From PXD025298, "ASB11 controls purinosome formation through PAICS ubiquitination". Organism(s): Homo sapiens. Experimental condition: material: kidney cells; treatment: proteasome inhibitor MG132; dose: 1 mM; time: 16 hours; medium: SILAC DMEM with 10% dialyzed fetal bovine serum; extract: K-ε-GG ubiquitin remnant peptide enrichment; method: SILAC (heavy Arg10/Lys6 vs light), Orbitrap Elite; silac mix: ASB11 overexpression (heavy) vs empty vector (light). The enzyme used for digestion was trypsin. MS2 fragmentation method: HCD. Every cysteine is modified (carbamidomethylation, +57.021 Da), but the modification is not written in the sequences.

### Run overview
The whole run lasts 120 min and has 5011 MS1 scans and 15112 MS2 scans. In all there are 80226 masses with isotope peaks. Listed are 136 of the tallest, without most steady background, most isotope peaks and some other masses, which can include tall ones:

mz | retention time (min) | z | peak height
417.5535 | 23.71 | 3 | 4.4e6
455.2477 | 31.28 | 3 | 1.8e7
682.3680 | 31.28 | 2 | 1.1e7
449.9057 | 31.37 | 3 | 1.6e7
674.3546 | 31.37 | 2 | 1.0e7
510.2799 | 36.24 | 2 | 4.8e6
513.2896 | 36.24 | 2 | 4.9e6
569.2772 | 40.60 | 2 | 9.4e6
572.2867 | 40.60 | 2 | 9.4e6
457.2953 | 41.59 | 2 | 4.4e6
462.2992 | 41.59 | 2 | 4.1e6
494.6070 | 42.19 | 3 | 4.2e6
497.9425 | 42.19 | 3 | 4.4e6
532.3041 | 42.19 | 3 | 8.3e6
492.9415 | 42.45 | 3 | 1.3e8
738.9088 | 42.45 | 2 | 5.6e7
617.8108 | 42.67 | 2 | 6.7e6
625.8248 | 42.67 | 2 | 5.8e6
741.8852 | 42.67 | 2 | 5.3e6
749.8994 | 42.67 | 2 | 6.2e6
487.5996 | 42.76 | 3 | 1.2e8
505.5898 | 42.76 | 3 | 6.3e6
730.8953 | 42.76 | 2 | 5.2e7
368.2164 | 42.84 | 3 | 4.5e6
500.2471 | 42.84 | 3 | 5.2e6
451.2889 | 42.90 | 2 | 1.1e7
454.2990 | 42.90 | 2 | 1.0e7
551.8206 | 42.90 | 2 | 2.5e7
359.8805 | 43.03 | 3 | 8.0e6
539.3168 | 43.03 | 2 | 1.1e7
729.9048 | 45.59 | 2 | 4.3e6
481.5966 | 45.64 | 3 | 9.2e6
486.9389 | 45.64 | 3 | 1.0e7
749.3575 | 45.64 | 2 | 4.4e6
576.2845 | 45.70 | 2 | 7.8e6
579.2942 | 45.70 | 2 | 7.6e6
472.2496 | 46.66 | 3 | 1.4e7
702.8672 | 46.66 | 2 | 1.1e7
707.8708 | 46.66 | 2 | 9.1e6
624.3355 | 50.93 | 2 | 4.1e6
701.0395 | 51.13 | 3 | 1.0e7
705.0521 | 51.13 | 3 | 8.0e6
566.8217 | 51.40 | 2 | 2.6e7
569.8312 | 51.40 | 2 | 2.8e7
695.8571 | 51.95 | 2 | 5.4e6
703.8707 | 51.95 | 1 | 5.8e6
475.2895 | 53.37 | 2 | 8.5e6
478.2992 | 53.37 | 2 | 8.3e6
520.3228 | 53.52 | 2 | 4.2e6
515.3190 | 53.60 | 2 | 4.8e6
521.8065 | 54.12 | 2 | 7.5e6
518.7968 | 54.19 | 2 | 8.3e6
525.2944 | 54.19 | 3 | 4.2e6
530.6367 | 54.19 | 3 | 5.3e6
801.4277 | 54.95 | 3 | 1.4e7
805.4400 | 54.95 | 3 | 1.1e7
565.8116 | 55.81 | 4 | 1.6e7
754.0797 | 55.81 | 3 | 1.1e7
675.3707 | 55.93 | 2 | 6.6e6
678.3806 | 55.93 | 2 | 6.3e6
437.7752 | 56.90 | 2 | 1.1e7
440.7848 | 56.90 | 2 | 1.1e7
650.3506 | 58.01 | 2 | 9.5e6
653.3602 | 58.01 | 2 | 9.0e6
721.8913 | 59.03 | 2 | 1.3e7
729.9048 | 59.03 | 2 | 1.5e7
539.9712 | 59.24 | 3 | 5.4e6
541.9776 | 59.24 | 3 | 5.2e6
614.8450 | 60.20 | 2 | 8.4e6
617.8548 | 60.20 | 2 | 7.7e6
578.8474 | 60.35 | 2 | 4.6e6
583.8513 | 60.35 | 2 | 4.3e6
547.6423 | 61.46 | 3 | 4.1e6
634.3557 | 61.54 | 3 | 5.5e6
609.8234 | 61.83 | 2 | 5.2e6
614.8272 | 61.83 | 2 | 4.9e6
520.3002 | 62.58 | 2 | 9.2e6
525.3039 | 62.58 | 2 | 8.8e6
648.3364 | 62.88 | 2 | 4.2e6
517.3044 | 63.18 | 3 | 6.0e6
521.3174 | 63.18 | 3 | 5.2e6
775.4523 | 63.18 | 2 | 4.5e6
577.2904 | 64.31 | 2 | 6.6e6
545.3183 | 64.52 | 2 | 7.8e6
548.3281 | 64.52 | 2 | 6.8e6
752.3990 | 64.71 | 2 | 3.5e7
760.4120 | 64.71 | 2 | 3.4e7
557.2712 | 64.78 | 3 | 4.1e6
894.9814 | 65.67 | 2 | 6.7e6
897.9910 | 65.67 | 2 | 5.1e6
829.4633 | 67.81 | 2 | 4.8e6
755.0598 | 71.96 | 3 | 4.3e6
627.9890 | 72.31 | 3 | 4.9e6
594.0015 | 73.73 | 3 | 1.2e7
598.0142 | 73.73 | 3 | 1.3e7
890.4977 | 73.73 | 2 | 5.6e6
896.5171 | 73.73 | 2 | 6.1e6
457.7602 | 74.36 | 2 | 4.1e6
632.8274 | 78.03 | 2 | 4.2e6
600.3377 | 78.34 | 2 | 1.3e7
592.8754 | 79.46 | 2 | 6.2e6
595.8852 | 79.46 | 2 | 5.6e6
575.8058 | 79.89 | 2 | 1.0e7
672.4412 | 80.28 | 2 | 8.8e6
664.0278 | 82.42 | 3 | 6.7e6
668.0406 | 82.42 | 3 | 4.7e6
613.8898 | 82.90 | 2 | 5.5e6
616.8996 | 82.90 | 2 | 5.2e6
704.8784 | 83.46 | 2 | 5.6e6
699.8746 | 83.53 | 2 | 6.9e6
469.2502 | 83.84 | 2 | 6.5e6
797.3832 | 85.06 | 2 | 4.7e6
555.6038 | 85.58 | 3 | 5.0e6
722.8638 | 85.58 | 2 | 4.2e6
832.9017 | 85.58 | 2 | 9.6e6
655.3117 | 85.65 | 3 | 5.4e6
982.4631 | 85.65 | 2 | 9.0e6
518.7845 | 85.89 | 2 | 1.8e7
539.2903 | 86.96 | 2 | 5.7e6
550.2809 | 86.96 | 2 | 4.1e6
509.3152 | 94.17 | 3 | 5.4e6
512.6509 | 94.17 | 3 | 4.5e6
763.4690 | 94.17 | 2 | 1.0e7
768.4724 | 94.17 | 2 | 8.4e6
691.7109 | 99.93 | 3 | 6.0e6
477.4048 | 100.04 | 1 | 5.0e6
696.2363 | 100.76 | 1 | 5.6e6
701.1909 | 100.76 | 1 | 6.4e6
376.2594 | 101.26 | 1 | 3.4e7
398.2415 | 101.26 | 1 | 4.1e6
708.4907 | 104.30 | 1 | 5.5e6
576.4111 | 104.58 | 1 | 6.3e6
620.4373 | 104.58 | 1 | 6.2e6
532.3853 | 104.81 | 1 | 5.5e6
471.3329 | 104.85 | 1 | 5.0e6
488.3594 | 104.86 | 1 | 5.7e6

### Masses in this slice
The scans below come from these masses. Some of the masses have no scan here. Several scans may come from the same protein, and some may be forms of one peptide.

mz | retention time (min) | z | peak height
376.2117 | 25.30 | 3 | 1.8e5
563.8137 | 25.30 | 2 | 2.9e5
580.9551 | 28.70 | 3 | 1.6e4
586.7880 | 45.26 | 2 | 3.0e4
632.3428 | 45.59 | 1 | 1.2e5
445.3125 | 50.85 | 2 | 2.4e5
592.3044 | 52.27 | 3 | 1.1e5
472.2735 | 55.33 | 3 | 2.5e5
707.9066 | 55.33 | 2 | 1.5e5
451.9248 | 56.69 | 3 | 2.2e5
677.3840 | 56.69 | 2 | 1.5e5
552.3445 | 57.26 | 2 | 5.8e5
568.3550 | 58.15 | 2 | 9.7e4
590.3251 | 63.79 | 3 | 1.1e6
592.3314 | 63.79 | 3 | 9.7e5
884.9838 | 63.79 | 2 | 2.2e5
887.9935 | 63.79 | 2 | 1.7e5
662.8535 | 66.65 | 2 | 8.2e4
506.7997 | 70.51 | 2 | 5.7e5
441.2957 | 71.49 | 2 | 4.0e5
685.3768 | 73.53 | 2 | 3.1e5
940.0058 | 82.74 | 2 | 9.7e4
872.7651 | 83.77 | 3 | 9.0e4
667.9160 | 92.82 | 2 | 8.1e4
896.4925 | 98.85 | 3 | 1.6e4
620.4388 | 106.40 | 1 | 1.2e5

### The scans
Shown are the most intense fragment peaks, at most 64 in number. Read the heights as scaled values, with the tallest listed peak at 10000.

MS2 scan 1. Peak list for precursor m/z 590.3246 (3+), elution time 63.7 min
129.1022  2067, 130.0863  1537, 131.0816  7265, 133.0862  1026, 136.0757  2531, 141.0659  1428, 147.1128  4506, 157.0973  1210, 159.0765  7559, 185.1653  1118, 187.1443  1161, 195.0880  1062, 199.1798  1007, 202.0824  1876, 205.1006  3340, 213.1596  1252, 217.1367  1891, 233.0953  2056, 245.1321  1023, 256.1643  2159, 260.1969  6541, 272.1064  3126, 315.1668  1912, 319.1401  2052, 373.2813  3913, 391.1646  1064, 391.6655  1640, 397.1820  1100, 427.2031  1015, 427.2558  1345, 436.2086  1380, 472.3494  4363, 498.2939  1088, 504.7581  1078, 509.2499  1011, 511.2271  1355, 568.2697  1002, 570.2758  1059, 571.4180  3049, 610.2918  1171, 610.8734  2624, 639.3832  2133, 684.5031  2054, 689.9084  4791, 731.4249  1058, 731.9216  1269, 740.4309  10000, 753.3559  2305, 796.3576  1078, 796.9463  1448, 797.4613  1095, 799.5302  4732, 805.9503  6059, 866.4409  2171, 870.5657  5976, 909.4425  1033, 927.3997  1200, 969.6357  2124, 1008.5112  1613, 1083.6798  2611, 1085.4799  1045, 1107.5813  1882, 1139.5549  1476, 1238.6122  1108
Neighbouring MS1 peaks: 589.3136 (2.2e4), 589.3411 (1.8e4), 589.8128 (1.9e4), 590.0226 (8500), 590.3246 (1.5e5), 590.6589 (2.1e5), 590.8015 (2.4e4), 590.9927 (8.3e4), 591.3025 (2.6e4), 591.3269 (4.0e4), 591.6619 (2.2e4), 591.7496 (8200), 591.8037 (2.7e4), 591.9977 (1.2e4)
Match: GTMTTGHNVADLVVILK
Match confidence: 99%
Annotated peaks: 129.1022 (y1-H2O) | 130.0863 (y1-NH3) | 131.0816 (a2) | 141.0659 (b2-H2O) | 147.1128 (y1) | 159.0765 (b2) | 185.1653 (internal LV-CO) | 187.1443 (y3++) | 195.0880 (internal GH) | 205.1006 (internal TM-CO) | 213.1596 (internal LV) | 233.0953 (internal TM) | 260.1969 (y2) | 272.1064 (b3-H2O) | 373.2813 (y3) | 391.1646 (b4) | 391.6655 (b8-H2O++) | 397.1820 (internal TTGH) | 427.2558 (internal DLVV) | 472.3494 (y4) | 571.4180 (y5) | 610.8734 (y11++) | 639.3832 (y12++) | 684.5031 (y6) | 689.9084 (y13++) | 731.4249 (y14-H2O++) | 731.9216 (y14-NH3++) | 740.4309 (y14++) | 796.9463 (y15-H2O++) | 797.4613 (y15-H2O++ 13C) | 799.5302 (y7) | 805.9503 (y15++) | 870.5657 (y8) | 969.6357 (y9) | 1083.6798 (y10)

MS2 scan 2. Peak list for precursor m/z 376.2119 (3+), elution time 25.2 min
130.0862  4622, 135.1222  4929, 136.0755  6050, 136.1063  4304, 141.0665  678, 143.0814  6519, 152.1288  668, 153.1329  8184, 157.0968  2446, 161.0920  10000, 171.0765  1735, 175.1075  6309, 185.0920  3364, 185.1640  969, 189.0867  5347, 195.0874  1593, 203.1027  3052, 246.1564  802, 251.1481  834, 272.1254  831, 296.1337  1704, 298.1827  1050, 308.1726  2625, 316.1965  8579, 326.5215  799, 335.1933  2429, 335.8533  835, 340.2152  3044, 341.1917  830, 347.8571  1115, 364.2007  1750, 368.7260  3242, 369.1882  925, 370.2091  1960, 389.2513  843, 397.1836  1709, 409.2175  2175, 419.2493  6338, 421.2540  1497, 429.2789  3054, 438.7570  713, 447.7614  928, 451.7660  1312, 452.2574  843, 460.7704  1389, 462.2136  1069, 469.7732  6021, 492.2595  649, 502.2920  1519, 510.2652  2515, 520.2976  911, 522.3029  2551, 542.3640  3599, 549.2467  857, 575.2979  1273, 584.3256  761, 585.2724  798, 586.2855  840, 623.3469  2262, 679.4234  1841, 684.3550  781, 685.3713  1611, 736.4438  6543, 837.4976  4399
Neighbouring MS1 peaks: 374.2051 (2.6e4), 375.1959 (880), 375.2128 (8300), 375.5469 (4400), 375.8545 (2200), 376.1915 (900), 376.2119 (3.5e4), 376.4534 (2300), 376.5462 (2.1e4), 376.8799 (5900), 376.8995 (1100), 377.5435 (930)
Match: STTTGHLIYK[Label:13C(6)]
Match confidence: 99%
Annotated peaks: 135.1222 (y1-H2O) | 136.0755 (Y immonium) | 136.1063 (y1-NH3) | 153.1329 (y1) | 161.0920 (a2) | 171.0765 (b2-H2O) | 175.1075 (internal TT-CO) | 185.0920 (internal TT-H2O) | 189.0867 (b2) | 195.0874 (internal GH) | 203.1027 (internal TT) | 251.1481 (internal HL) | 272.1254 (b3-H2O) | 296.1337 (internal TGH) | 298.1827 (y2-H2O) | 308.1726 (internal GHL) | 316.1965 (y2) | 340.2152 (y5++) | 368.7260 (y6++) | 370.2091 (precursor-H2O+++) | 397.1836 (internal TTGH) | 409.2175 (internal TGHL) | 419.2493 (y7++) | 421.2540 (internal GHLI) | 429.2789 (y3) | 460.7704 (y8-H2O++) | 469.7732 (y8++) | 520.2976 (y9++) | 542.3640 (y4) | 679.4234 (y5) | 736.4438 (y6) | 837.4976 (y7)

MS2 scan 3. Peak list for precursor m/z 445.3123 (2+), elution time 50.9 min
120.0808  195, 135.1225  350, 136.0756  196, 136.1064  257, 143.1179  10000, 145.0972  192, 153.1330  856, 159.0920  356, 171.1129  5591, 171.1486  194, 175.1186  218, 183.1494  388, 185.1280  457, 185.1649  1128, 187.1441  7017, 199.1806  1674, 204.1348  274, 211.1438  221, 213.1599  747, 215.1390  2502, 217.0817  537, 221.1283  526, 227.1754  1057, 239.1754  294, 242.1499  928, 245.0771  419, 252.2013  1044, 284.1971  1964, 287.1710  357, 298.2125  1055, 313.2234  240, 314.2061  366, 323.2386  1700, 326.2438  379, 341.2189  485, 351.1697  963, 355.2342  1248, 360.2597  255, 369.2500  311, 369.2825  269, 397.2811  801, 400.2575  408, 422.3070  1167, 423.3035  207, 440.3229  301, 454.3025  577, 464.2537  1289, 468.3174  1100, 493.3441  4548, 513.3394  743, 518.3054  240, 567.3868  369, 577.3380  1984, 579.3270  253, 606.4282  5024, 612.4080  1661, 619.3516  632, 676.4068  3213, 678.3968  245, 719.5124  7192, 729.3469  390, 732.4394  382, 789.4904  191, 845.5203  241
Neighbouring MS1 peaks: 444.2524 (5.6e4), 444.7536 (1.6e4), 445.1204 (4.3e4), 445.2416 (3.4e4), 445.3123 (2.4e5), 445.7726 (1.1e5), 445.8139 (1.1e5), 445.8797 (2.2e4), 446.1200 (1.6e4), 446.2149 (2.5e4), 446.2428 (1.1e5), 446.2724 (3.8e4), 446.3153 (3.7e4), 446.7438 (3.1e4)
Match: AVLLAVAVK[Label:13C(6)]
Match confidence: 99%
Annotated peaks: 135.1225 (y1-H2O) | 136.1064 (y1-NH3) | 143.1179 (a2) | 153.1330 (y1) | 171.1129 (b2) | 185.1280 (internal LA) | 185.1649 (internal VL-CO) | 199.1806 (internal LL-CO) | 213.1599 (internal VL) | 227.1754 (internal LL) | 242.1499 (internal AVA) | 252.2013 (y2) | 284.1971 (b3) | 298.2125 (internal LLA) | 323.2386 (y3) | 326.2438 (internal VLL) | 341.2189 (internal AVAV) | 355.2342 (internal LAVA) | 360.2597 (y7++) | 369.2825 (a4) | 397.2811 (b4) | 422.3070 (y4) | 423.3035 (y4 13C) | 440.3229 (a5) | 468.3174 (b5) | 493.3441 (y5) | 567.3868 (b6) | 606.4282 (y6) | 719.5124 (y7)

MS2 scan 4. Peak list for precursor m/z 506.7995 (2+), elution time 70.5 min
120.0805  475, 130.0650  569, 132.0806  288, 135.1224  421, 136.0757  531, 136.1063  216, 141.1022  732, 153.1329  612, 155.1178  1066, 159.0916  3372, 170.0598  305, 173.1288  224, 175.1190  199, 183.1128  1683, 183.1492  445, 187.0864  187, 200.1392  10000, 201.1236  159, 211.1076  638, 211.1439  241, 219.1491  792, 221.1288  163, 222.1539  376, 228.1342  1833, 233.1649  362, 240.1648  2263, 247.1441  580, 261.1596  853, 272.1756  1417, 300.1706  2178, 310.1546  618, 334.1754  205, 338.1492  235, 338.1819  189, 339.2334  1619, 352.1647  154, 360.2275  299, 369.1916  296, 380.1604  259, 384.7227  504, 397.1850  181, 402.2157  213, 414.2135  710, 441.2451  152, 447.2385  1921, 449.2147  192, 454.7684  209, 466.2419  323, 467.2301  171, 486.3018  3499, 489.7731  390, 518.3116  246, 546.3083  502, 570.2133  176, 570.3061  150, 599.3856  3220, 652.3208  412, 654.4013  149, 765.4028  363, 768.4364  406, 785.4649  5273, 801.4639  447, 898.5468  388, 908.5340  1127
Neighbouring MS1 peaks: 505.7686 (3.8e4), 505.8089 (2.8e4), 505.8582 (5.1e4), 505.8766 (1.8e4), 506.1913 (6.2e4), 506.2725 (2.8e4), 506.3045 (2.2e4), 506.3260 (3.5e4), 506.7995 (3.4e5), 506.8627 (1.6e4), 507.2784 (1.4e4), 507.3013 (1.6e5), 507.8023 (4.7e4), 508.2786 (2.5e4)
Match: NLWIFVSK[Label:13C(6)]
Match confidence: 99%
Annotated peaks: 120.0805 (F immonium) | 135.1224 (y1-H2O) | 136.1063 (y1-NH3) | 153.1329 (y1) | 159.0916 (W immonium) | 200.1392 (a2) | 211.1076 (b2-NH3) | 219.1491 (internal FV-CO) | 222.1539 (y2-H2O) | 228.1342 (b2) | 233.1649 (internal IF-CO) | 240.1648 (y2) | 247.1441 (internal FV) | 261.1596 (internal IF) | 272.1756 (internal LW-CO) | 300.1706 (internal LW) | 334.1754 (internal FVS) | 339.2334 (y3) | 360.2275 (internal IFV) | 384.7227 (y6-NH3++) | 397.1850 (b3-NH3) | 414.2135 (b3) | 447.2385 (internal WIF) | 486.3018 (y4) | 546.3083 (internal WIFV) | 599.3856 (y5) | 768.4364 (y6-NH3) | 785.4649 (y6) | 898.5468 (y7)

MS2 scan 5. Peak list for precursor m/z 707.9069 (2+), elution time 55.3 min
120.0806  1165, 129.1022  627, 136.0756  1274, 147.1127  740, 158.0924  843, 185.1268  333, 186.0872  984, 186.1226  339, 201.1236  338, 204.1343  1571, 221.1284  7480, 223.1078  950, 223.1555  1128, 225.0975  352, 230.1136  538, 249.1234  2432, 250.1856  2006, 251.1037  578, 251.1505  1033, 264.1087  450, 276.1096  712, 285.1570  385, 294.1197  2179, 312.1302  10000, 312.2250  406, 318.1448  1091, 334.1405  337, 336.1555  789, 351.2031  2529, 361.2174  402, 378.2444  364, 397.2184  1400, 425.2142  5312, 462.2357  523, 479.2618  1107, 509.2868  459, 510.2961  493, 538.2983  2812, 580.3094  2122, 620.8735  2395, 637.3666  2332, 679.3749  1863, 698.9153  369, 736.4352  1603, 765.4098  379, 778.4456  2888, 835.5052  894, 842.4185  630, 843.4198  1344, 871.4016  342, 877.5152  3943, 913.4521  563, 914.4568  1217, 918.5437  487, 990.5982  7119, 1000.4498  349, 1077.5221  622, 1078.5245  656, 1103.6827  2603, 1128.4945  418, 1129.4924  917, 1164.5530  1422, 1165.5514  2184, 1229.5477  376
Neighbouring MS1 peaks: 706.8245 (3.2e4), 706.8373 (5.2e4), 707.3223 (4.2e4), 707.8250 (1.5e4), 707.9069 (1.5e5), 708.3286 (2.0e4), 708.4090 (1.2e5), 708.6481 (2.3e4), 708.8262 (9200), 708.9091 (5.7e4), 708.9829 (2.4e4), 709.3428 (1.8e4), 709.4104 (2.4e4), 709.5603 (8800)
Match: SSHILVVVTQFGK
Match confidence: 99%
Annotated peaks: 120.0806 (F immonium) | 129.1022 (y1-H2O) | 147.1127 (y1) | 186.1226 (y2-H2O) | 201.1236 (internal VT) | 204.1343 (y2) | 223.1555 (internal HI-CO) | 225.0975 (internal SH) | 230.1136 (internal TQ) | 251.1505 (internal HI) | 294.1197 (b3-H2O) | 312.1302 (b3) | 312.2250 (internal LVV) | 351.2031 (y3) | 397.2184 (a4) | 425.2142 (b4) | 462.2357 (y4-NH3) | 479.2618 (y4) | 510.2961 (a5) | 538.2983 (b5) | 580.3094 (y5) | 620.8735 (y11++) | 637.3666 (b6) | 679.3749 (y6) | 736.4352 (b7) | 778.4456 (y7) | 835.5052 (b8) | 877.5152 (y8) | 918.5437 (b9-H2O) | 990.5982 (y9) | 1103.6827 (y10)

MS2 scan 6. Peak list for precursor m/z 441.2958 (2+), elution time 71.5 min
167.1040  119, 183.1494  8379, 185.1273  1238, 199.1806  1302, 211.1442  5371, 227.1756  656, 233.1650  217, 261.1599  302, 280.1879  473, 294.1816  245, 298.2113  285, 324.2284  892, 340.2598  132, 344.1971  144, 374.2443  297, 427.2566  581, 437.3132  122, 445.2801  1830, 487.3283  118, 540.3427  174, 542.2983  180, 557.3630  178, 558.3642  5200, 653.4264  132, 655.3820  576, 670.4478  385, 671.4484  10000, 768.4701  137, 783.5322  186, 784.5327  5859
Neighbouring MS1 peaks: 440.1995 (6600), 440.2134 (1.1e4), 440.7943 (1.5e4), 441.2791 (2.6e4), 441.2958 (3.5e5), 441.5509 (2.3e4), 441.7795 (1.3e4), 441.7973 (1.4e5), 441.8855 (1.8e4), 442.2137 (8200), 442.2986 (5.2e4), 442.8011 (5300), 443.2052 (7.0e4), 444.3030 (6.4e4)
Match: LLLPLFR[Label:13C(6)15N(4)]
Match confidence: 45%
Runners-up: ILLPLFR[Label:13C(6)15N(4)], 45%; PILILANK, 5%
Annotated peaks for the first candidate: 185.1273 (y1) | 199.1806 (a2) | 227.1756 (b2) | 340.2598 (b3) | 437.3132 (b4) | 445.2801 (y3)

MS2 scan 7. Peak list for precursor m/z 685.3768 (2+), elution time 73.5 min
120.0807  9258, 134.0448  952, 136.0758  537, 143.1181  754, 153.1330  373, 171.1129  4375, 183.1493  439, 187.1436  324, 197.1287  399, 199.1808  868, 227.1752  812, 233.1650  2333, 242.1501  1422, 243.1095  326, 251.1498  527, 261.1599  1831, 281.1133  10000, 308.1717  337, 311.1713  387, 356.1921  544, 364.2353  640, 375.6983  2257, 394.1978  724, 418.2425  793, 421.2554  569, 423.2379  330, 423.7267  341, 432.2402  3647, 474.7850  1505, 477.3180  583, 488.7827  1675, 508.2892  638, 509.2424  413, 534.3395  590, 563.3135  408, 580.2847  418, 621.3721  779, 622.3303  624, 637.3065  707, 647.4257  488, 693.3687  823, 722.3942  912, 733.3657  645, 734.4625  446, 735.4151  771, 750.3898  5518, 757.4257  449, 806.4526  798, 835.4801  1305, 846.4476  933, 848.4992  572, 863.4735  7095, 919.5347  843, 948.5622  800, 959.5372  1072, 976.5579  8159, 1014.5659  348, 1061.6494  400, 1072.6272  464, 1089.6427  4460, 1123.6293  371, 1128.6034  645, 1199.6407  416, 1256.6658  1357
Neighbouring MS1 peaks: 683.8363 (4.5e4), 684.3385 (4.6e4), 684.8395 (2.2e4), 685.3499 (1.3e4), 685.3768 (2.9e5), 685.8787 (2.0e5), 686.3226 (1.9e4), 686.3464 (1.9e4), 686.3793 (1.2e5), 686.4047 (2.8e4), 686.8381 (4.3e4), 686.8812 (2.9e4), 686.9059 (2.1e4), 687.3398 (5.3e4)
Match: LGANSGLHIIIFD
Match confidence: 99%
Annotated peaks: 120.0807 (F immonium) | 134.0448 (y1) | 143.1181 (a2) | 171.1129 (b2) | 199.1808 (internal II-CO) | 227.1752 (internal II) | 233.1650 (internal IF-CO) | 242.1501 (b3) | 243.1095 (internal GAN) | 251.1498 (internal LH) | 261.1599 (internal IF) | 281.1133 (y2) | 308.1717 (internal GLH) | 356.1921 (b4) | 364.2353 (internal LHI) | 375.6983 (b8++) | 394.1978 (y3) | 421.2554 (internal GLHI) | 423.2379 (b9-H2O++) | 423.7267 (b9-NH3++) | 432.2402 (b9++) | 477.3180 (internal LHII) | 488.7827 (b10++) | 722.3942 (a8) | 733.3657 (b8-NH3) | 750.3898 (b8) | 757.4257 (y6) | 835.4801 (a9) | 846.4476 (b9-NH3) | 863.4735 (b9) | 948.5622 (a10) | 959.5372 (b10-NH3) | 976.5579 (b10) | 1014.5659 (y9) | 1061.6494 (a11) | 1089.6427 (b11) | 1128.6034 (y10) | 1199.6407 (y11) | 1256.6658 (y12)

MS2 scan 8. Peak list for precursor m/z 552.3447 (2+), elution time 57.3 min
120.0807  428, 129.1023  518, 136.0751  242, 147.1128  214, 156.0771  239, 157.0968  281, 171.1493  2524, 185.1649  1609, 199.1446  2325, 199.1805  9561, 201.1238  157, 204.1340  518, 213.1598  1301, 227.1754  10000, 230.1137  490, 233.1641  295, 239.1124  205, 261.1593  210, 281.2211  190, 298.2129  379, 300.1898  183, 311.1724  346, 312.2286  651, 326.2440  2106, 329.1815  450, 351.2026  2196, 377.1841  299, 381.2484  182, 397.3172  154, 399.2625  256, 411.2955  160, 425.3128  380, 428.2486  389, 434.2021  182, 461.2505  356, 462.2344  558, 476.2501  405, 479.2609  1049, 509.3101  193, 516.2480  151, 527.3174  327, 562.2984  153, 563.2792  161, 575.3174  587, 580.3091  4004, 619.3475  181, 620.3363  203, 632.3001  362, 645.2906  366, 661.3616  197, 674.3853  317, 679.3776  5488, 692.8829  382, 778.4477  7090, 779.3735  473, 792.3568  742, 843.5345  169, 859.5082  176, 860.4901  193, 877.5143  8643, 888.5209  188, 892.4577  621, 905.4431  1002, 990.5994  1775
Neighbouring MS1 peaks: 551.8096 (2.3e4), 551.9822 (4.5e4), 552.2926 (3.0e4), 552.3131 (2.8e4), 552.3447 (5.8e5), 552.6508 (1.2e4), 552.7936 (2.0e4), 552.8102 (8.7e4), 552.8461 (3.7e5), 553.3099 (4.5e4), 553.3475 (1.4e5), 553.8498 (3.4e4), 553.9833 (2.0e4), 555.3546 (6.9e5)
Relative to scan 5, the neutral mass is about 311.12 Da lighter. Recurring here: scan 5's y2, y3, y4, y5, y6, y7, y8 and y9. Shifted by that mass: that scan's b5 to 227.1754 (b2 here), b6 to 326.2440 (b3 here), b7 to 425.3128 (b4 here).
Match: ILVVVTQFGK
Match confidence: 99%
Annotated peaks: 120.0807 (F immonium) | 129.1023 (y1-H2O) | 147.1128 (y1) | 171.1493 (internal VV-CO) | 185.1649 (internal LV-CO) | 199.1446 (internal VV) | 199.1805 (a2) | 201.1238 (internal VT) | 204.1340 (y2) | 213.1598 (internal LV) | 227.1754 (b2) | 230.1137 (internal TQ) | 298.2129 (internal VVV) | 300.1898 (internal VVT) | 311.1724 (internal VTQ-H2O) | 312.2286 (internal LVV) | 326.2440 (b3) | 329.1815 (internal VTQ) | 351.2026 (y3) | 377.1841 (internal TQF) | 397.3172 (a4) | 399.2625 (internal VVVT) | 411.2955 (internal LVVV) | 425.3128 (b4) | 428.2486 (internal VVTQ) | 434.2021 (internal TQFG) | 461.2505 (y4-H2O) | 462.2344 (y4-NH3) | 476.2501 (internal VTQF) | 479.2609 (y4) | 562.2984 (y5-H2O) | 563.2792 (y5-NH3) | 580.3091 (y5) | 661.3616 (y6-H2O) | 679.3776 (y6) | 778.4477 (y7) | 859.5082 (y8-H2O) | 860.4901 (y8-NH3) | 877.5143 (y8) | 990.5994 (y9)

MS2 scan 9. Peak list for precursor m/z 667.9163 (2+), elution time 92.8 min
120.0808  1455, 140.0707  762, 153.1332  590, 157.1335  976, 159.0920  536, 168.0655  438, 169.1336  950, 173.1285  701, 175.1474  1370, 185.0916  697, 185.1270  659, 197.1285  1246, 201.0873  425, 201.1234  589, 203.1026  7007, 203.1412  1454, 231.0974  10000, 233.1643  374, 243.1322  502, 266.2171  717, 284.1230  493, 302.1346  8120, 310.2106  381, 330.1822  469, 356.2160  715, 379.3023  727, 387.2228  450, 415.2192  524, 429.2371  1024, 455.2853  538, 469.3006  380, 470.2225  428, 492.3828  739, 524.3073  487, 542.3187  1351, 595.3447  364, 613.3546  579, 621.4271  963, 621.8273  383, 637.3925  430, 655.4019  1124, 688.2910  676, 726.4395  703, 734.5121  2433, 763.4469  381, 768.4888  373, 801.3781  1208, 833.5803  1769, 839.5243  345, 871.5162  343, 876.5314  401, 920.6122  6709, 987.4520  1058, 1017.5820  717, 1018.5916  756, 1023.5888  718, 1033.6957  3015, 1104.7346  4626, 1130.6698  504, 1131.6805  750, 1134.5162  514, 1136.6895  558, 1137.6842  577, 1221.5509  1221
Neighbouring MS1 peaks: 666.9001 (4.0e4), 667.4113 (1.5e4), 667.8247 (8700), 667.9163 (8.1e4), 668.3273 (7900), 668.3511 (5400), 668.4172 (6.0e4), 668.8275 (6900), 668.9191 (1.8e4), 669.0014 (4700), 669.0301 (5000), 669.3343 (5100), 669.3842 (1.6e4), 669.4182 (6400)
Match: TEALSVIELLLK[Label:13C(6)]
Match confidence: 99%
Annotated peaks: 153.1332 (y1) | 157.1335 (internal AL-CO) | 173.1285 (internal LS-CO) | 185.1270 (internal AL) | 201.0873 (internal EA) | 201.1234 (internal LS) | 203.1026 (a2) | 231.0974 (b2) | 243.1322 (internal IE) | 266.2171 (y2) | 284.1230 (b3-H2O) | 302.1346 (b3) | 356.2160 (internal IEL) | 379.3023 (y3) | 387.2228 (a4) | 415.2192 (b4) | 429.2371 (internal SVIE) | 455.2853 (internal VIEL) | 469.3006 (internal IELL) | 492.3828 (y4) | 621.4271 (y5) | 734.5121 (y6) | 833.5803 (y7) | 920.6122 (y8) | 1033.6957 (y9) | 1104.7346 (y10)

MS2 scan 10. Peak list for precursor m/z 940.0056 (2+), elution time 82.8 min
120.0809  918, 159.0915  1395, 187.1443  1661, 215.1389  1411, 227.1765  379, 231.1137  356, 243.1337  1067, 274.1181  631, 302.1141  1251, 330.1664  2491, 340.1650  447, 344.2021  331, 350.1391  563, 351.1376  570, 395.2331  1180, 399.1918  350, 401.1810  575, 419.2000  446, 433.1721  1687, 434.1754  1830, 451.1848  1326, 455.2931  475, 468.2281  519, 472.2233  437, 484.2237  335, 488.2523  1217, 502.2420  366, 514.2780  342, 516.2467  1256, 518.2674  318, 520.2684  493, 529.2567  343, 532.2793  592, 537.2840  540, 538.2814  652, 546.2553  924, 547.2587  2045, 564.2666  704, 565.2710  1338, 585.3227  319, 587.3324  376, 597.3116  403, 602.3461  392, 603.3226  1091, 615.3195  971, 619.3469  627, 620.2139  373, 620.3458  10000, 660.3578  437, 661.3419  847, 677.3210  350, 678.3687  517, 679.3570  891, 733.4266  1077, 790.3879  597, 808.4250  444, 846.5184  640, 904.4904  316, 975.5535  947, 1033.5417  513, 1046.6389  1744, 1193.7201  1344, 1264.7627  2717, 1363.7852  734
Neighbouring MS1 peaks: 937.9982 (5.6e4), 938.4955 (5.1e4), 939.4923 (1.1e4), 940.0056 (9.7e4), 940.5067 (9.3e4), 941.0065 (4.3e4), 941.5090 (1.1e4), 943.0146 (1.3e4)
Match: TIDWVAFAEIIPQNQK[Label:13C(6)]
Match confidence: 99%
Annotated peaks: 120.0809 (F immonium) | 159.0915 (W immonium) | 187.1443 (a2) | 215.1389 (b2) | 227.1765 (internal II) | 243.1337 (internal EI) | 274.1181 (internal DW-CO) | 302.1141 (internal DW) | 330.1664 (b3) | 340.1650 (internal PQN) | 395.2331 (y3) | 401.1810 (internal DWV) | 468.2281 (internal PQNQ) | 472.2233 (internal DWVA) | 488.2523 (a4) | 516.2467 (b4) | 603.3226 (y5-NH3) | 615.3195 (b5) | 620.3458 (y5) | 733.4266 (y6) | 846.5184 (y7) | 975.5535 (y8) | 1363.7852 (y12)

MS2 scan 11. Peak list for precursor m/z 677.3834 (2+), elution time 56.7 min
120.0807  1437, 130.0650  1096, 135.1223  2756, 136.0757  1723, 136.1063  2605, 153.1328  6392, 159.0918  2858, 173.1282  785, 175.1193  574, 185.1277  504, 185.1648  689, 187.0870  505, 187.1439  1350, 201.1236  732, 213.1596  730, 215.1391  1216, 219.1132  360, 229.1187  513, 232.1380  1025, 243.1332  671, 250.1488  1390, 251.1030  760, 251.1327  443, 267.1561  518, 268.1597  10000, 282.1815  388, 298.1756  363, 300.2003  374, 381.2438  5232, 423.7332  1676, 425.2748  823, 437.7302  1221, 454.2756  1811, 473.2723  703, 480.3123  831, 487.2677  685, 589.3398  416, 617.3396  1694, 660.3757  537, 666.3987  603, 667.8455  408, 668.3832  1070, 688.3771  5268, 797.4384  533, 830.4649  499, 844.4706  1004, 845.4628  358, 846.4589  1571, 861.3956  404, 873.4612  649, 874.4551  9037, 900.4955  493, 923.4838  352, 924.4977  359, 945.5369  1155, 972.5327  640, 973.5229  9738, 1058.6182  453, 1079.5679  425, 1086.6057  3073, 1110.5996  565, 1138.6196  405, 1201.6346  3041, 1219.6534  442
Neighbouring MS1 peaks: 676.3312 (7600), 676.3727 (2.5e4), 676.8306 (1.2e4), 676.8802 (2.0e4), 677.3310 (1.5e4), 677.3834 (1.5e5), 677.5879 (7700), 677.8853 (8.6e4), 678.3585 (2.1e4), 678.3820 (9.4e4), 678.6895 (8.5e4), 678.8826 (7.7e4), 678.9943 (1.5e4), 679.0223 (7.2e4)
Match: K[Label:13C(6)]VM[Oxidation]HLQDVEVK[Label:13C(6)]
Match confidence: 95%
Annotated peaks: 135.1223 (y1-H2O) | 136.1063 (y1-NH3) | 153.1328 (y1) | 201.1236 (internal VE-CO) | 229.1187 (internal VE) | 298.1756 (y5++) | 381.2438 (y3) | 437.7302 (b7++) | 480.3123 (y4) | 487.2677 (b8++) | 668.3832 (precursor-H2O++) | 846.4589 (a7) | 874.4551 (b7) | 945.5369 (a8) | 973.5229 (b8) | 1201.6346 (b10) | 1219.6534 (y10)

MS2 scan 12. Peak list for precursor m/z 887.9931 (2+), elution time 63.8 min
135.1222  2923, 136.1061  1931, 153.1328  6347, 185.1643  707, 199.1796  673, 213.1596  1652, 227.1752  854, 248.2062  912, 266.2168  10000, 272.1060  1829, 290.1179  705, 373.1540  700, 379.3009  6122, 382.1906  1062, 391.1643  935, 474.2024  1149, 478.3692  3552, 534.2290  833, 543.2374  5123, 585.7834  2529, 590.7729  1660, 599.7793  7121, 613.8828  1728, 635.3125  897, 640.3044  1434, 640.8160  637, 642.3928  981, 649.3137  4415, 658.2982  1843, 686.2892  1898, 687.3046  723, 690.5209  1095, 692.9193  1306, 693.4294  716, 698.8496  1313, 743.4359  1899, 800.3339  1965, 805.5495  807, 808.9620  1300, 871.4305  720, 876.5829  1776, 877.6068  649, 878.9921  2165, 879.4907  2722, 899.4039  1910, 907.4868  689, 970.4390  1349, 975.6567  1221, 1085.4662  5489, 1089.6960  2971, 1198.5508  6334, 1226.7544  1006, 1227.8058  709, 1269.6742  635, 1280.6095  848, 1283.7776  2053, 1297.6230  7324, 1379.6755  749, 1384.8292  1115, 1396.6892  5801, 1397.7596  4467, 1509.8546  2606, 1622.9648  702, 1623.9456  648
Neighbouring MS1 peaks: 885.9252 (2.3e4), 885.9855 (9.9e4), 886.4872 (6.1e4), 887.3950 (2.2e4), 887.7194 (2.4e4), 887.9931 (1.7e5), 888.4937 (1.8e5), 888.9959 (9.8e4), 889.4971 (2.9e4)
Relative to scan 1, this peptide measures about 6.02 Da heavier. The peaks in common include scan 1's b4. Shifted by that mass: that scan's y1 to 153.1328, y2 to 266.2168, y3 to 379.3009, y4 to 478.3692, y6 to 690.5209.
Match: GTMTTGHNVADLVVILK[Label:13C(6)]
Match confidence: 99%
Annotated peaks: 135.1222 (y1-H2O) | 136.1061 (y1-NH3) | 153.1328 (y1) | 185.1643 (internal LV-CO) | 199.1796 (internal IL-CO) | 213.1596 (internal LV) | 227.1752 (internal IL) | 248.2062 (y2-H2O) | 266.2168 (y2) | 272.1060 (b3-H2O) | 290.1179 (b3) | 373.1540 (b4-H2O) | 379.3009 (y3) | 391.1643 (b4) | 474.2024 (b5-H2O) | 478.3692 (y4) | 534.2290 (b11-H2O++) | 543.2374 (b11++) | 590.7729 (b12-H2O++) | 599.7793 (b12++) | 613.8828 (y11++) | 640.3044 (b13-H2O++) | 640.8160 (b13-H2O++ 13C) | 642.3928 (y12++) | 649.3137 (b13++) | 658.2982 (a7) | 686.2892 (b7) | 687.3046 (b7 13C) | 690.5209 (y6) | 692.9193 (y13++) | 693.4294 (y13++ 13C) | 698.8496 (b14++) | 743.4359 (y14++) | 800.3339 (b8) | 805.5495 (y7) | 808.9620 (y15++) | 876.5829 (y8) | 878.9921 (precursor-H2O++) | 879.4907 (precursor-H2O++ 13C) | 899.4039 (b9) | 970.4390 (b10) | 975.6567 (y9) | 1085.4662 (b11) | 1089.6960 (y10) | 1198.5508 (b12) | 1226.7544 (y11) | 1283.7776 (y12) | 1297.6230 (b13) | 1384.8292 (y13) | 1396.6892 (b14)

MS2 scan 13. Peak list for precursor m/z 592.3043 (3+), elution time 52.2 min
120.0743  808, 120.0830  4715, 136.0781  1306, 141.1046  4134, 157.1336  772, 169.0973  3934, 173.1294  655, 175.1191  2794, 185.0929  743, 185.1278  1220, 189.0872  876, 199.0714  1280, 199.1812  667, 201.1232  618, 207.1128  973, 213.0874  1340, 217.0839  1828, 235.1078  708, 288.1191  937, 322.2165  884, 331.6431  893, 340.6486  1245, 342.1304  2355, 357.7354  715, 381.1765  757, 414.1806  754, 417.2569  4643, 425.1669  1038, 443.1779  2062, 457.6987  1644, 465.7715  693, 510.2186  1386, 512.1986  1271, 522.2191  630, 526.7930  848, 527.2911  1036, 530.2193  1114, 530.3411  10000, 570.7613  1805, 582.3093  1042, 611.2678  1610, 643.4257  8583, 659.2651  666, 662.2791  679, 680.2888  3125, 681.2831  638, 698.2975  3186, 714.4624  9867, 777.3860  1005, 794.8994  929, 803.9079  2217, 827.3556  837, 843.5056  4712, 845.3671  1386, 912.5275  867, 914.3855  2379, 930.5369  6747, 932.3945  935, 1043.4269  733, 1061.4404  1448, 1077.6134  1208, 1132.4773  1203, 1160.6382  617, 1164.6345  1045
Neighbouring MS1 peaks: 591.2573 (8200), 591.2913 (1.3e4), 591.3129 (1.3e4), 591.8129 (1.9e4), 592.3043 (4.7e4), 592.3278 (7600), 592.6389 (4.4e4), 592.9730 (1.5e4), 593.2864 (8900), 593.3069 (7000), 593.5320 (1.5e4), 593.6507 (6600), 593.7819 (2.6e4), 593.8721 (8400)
Match: PAPDETSFSEALLK[GG]R
Match confidence: 99%
Annotated peaks: 120.0830 (F immonium) | 141.1046 (a2) | 157.1336 (internal AL-CO) | 169.0973 (b2) | 175.1191 (y1) | 185.0929 (internal PD-CO) | 185.1278 (internal AL) | 189.0872 (internal TS) | 199.0714 (internal SE-H2O) | 207.1128 (internal SF-CO) | 213.0874 (internal PD) | 217.0839 (internal SE) | 235.1078 (internal SF) | 288.1191 (internal SEA) | 322.2165 (y4++) | 342.1304 (internal PDE) | 357.7354 (y5++) | 381.1765 (b4) | 417.2569 (y2) | 443.1779 (internal PDET) | 465.7715 (y7++) | 510.2186 (b5) | 530.3411 (y3) | 611.2678 (b6) | 643.4257 (y4) | 680.2888 (b7-H2O) | 681.2831 (b7-H2O 13C) | 698.2975 (b7) | 714.4624 (y5) | 794.8994 (y13-H2O++) | 803.9079 (y13++) | 827.3556 (b8-H2O) | 843.5056 (y6) | 845.3671 (b8) | 912.5275 (y7-H2O) | 914.3855 (b9-H2O) | 930.5369 (y7) | 932.3945 (b9) | 1043.4269 (b10-H2O) | 1061.4404 (b10) | 1077.6134 (y8) | 1132.4773 (b11) | 1164.6345 (y9)

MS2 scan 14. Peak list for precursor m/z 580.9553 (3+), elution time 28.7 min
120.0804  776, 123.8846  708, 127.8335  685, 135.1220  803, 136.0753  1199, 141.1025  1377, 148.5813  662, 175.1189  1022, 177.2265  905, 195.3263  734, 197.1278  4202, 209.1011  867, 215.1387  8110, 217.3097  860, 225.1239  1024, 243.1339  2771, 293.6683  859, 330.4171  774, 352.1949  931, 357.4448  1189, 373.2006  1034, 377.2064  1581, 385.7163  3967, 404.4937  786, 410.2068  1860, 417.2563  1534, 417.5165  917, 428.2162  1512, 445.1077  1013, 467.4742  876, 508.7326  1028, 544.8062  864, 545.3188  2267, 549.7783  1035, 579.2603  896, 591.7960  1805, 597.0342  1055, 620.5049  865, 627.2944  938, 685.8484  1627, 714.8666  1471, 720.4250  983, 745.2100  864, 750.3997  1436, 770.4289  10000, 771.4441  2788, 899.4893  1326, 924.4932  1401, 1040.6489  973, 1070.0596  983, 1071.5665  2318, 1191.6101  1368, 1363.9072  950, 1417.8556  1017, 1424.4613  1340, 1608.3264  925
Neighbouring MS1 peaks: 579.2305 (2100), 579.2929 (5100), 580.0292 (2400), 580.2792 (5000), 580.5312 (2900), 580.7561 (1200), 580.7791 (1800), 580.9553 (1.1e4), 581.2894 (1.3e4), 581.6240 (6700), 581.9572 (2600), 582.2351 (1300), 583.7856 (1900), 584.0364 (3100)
Match: ELAGGLEDGEPQQK[GG]R
Match confidence: 99%
Annotated peaks: 175.1189 (y1) | 215.1387 (a2) | 225.1239 (b2-H2O) | 243.1339 (b2) | 377.2064 (y5-NH3++) | 385.7163 (y5++) | 410.2068 (b5-H2O) | 417.2563 (y2) | 428.2162 (b5) | 545.3188 (y3) | 685.8484 (y11++) | 770.4289 (y5) | 771.4441 (y5 13C) | 899.4893 (y6)

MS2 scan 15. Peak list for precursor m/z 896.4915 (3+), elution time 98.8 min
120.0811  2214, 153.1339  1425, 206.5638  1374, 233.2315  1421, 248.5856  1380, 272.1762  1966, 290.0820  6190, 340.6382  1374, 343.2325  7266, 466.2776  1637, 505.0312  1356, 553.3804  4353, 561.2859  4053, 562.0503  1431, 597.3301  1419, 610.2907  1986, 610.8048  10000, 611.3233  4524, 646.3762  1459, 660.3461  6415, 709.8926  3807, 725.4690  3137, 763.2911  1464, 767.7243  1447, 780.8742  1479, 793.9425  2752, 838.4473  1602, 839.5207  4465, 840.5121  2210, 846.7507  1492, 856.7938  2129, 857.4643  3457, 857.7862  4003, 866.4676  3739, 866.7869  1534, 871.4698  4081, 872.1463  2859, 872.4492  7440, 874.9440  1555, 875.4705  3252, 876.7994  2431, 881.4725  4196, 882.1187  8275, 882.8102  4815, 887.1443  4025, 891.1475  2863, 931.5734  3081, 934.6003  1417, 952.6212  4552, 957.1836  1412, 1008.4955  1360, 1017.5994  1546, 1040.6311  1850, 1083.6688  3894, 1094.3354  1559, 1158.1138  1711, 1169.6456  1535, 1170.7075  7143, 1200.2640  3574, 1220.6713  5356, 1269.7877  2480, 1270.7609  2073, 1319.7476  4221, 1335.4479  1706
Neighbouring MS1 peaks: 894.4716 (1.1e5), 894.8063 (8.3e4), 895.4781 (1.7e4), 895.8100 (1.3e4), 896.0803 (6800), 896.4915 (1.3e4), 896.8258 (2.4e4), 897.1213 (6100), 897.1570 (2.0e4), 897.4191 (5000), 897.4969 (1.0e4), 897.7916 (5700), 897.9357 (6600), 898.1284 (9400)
Match: ECPPGRPDVLVVVVSMLNTAPLPVK
Match confidence: 90%
Annotated peaks: 290.0820 (b2) | 340.6382 (b6-NH3++) | 343.2325 (y3) | 553.3804 (y5) | 561.2859 (b10++) | 610.8048 (b11++) | 660.3461 (b12++) | 709.8926 (b13++) | 725.4690 (y7) | 793.9425 (b15-H2O++) | 839.5207 (y8) | 840.5121 (y16++) | 934.6003 (y9-H2O) | 952.6212 (y9) | 1008.4955 (b9) | 1083.6688 (y10) | 1170.7075 (y11) | 1220.6713 (b11) | 1269.7877 (y12) | 1270.7609 (y24-H2O++) | 1319.7476 (b12)

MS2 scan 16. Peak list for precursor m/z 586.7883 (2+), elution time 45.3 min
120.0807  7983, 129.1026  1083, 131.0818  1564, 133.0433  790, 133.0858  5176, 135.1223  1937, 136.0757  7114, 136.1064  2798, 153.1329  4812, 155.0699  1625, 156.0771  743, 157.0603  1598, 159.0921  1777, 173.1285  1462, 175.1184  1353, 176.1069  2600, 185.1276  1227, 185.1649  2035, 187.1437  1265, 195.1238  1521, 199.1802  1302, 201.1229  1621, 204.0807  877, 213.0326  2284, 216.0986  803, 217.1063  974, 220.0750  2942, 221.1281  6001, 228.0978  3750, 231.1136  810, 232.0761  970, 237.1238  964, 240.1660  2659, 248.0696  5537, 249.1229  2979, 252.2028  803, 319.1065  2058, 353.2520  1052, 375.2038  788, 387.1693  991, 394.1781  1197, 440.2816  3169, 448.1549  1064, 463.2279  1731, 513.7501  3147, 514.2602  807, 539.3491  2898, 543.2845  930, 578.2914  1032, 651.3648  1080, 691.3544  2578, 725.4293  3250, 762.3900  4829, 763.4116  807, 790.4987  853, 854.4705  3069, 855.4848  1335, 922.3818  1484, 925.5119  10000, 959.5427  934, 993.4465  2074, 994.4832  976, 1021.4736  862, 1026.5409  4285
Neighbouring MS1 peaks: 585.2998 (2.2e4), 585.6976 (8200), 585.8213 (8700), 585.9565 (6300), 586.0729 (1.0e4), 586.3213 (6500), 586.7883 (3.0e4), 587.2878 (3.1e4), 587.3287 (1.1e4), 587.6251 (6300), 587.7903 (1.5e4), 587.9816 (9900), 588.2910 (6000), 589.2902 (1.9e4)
Match: SCAEWVSLSK[Label:13C(6)]
Match confidence: 99%
Annotated peaks: 133.0433 (C(cam) immonium) | 135.1223 (y1-H2O) | 136.1064 (y1-NH3) | 153.1329 (y1) | 159.0921 (W immonium) | 220.0750 (a2) | 240.1660 (y2) | 248.0696 (b2) | 319.1065 (b3) | 353.2520 (y3) | 387.1693 (internal AEW) | 440.2816 (y4) | 448.1549 (b4) | 539.3491 (y5) | 725.4293 (y6) | 854.4705 (y7) | 855.4848 (y7 13C) | 925.5119 (y8)

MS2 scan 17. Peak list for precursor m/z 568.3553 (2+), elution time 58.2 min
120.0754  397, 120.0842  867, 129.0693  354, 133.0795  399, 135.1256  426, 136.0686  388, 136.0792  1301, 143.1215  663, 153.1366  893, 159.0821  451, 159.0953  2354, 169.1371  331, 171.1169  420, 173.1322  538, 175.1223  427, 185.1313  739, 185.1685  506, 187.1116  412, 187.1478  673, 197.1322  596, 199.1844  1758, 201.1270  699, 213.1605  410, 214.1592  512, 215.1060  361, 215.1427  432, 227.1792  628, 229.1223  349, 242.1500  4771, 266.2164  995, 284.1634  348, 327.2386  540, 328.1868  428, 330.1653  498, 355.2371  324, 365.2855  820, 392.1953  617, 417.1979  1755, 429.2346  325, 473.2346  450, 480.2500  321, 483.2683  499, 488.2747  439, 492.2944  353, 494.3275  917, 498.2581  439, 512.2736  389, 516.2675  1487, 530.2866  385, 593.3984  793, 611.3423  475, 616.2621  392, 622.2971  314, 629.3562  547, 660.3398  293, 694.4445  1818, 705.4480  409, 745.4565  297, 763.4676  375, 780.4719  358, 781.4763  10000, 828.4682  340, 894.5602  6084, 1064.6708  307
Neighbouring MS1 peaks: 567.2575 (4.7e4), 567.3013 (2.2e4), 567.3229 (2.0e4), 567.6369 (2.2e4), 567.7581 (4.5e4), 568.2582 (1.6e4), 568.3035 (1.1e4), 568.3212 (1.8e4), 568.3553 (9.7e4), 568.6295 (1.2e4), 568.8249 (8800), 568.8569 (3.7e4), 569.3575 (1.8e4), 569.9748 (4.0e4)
Match: AGIISTVEVLK[Label:13C(6)]
Match confidence: 99%
Annotated peaks: 135.1256 (y1-H2O) | 143.1215 (internal GI-CO) | 171.1169 (internal GI) | 173.1322 (internal IS-CO) | 185.1685 (internal VL-CO) | 199.1844 (internal II-CO) | 201.1270 (internal IS) | 213.1605 (internal VL) | 227.1792 (internal II) | 229.1223 (internal VE) | 242.1500 (b3) | 266.2164 (y2) | 327.2386 (a4) | 328.1868 (internal VEV) | 330.1653 (internal TVE) | 355.2371 (b4) | 365.2855 (y3) | 417.1979 (internal STVE) | 429.2346 (internal TVEV) | 494.3275 (y4) | 593.3984 (y5) | 694.4445 (y6) | 763.4676 (y7-H2O) | 781.4763 (y7) | 894.5602 (y8) | 1064.6708 (y10)

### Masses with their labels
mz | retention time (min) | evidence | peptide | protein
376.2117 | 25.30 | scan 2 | STTTGHLIYK[Label:13C(6)] | EEF1A1 (or a close relative)
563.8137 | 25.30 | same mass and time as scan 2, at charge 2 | STTTGHLIYK[Label:13C(6)] | EEF1A1 (or a close relative)
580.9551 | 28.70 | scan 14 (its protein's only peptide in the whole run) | ELAGGLEDGEPQQK[GG]R | ELAC2 (rests on one peptide)
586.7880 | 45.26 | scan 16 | SCAEWVSLSK[Label:13C(6)] | ATP5PD
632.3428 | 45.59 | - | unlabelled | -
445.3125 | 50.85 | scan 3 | AVLLAVAVK[Label:13C(6)] | PSMG3
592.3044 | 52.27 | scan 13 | PAPDETSFSEALLK[GG]R | ILF2
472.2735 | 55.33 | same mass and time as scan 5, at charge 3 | SSHILVVVTQFGK | PSMG3
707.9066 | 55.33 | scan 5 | SSHILVVVTQFGK | PSMG3
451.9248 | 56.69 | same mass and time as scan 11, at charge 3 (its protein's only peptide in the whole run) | K[Label:13C(6)]VM[Oxidation]HLQDVEVK[Label:13C(6)] | TRIM4 (rests on one peptide)
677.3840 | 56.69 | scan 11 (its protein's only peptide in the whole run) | K[Label:13C(6)]VM[Oxidation]HLQDVEVK[Label:13C(6)] | TRIM4 (rests on one peptide)
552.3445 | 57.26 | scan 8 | ILVVVTQFGK | PSMG3
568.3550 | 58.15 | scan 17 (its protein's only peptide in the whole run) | AGIISTVEVLK[Label:13C(6)] | NPEPPS (rests on one peptide)
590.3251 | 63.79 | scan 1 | GTMTTGHNVADLVVILK | ILF2
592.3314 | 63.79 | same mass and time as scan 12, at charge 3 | GTMTTGHNVADLVVILK[Label:13C(6)] | ILF2
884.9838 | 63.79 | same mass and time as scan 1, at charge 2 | GTMTTGHNVADLVVILK | ILF2
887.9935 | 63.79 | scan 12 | GTMTTGHNVADLVVILK[Label:13C(6)] | ILF2
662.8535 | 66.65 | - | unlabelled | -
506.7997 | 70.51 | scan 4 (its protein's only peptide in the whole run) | NLWIFVSK[Label:13C(6)] | CHD1 (or a close relative) (rests on one peptide)
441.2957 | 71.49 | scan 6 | LLLPLFR[Label:13C(6)15N(4)] (I or L uncertain) | NTMT1 (or a close relative)
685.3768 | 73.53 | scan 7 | LGANSGLHIIIFD | NSF
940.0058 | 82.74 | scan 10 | TIDWVAFAEIIPQNQK[Label:13C(6)] | ATP5PD
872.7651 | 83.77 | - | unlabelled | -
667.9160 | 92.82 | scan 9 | TEALSVIELLLK[Label:13C(6)] | ECPAS
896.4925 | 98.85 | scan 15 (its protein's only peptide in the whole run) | ECPPGRPDVLVVVVSMLNTAPLPVK | GGA3 (rests on one peptide)
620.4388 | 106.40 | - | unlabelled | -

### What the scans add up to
- Scans 1, 12 and 13: 2 peptides of Interleukin enhancer-binding factor 2 (ILF2, Q12905). These scans cover residues 46-60 and 111-127 of its 390 residues.
- Scans 3, 5 and 8: 3 peptides of Proteasome assembly chaperone 3 (PSMG3, Q9BT73). These scans cover residues 29-41 and 94-102 of its 122 residues.
- Scans 10 and 16: 2 peptides of ATP synthase peripheral stalk subunit d, mitochondrial (ATP5PD, O75947). These scans cover residues 10-25 and 100-109 of its 161 residues.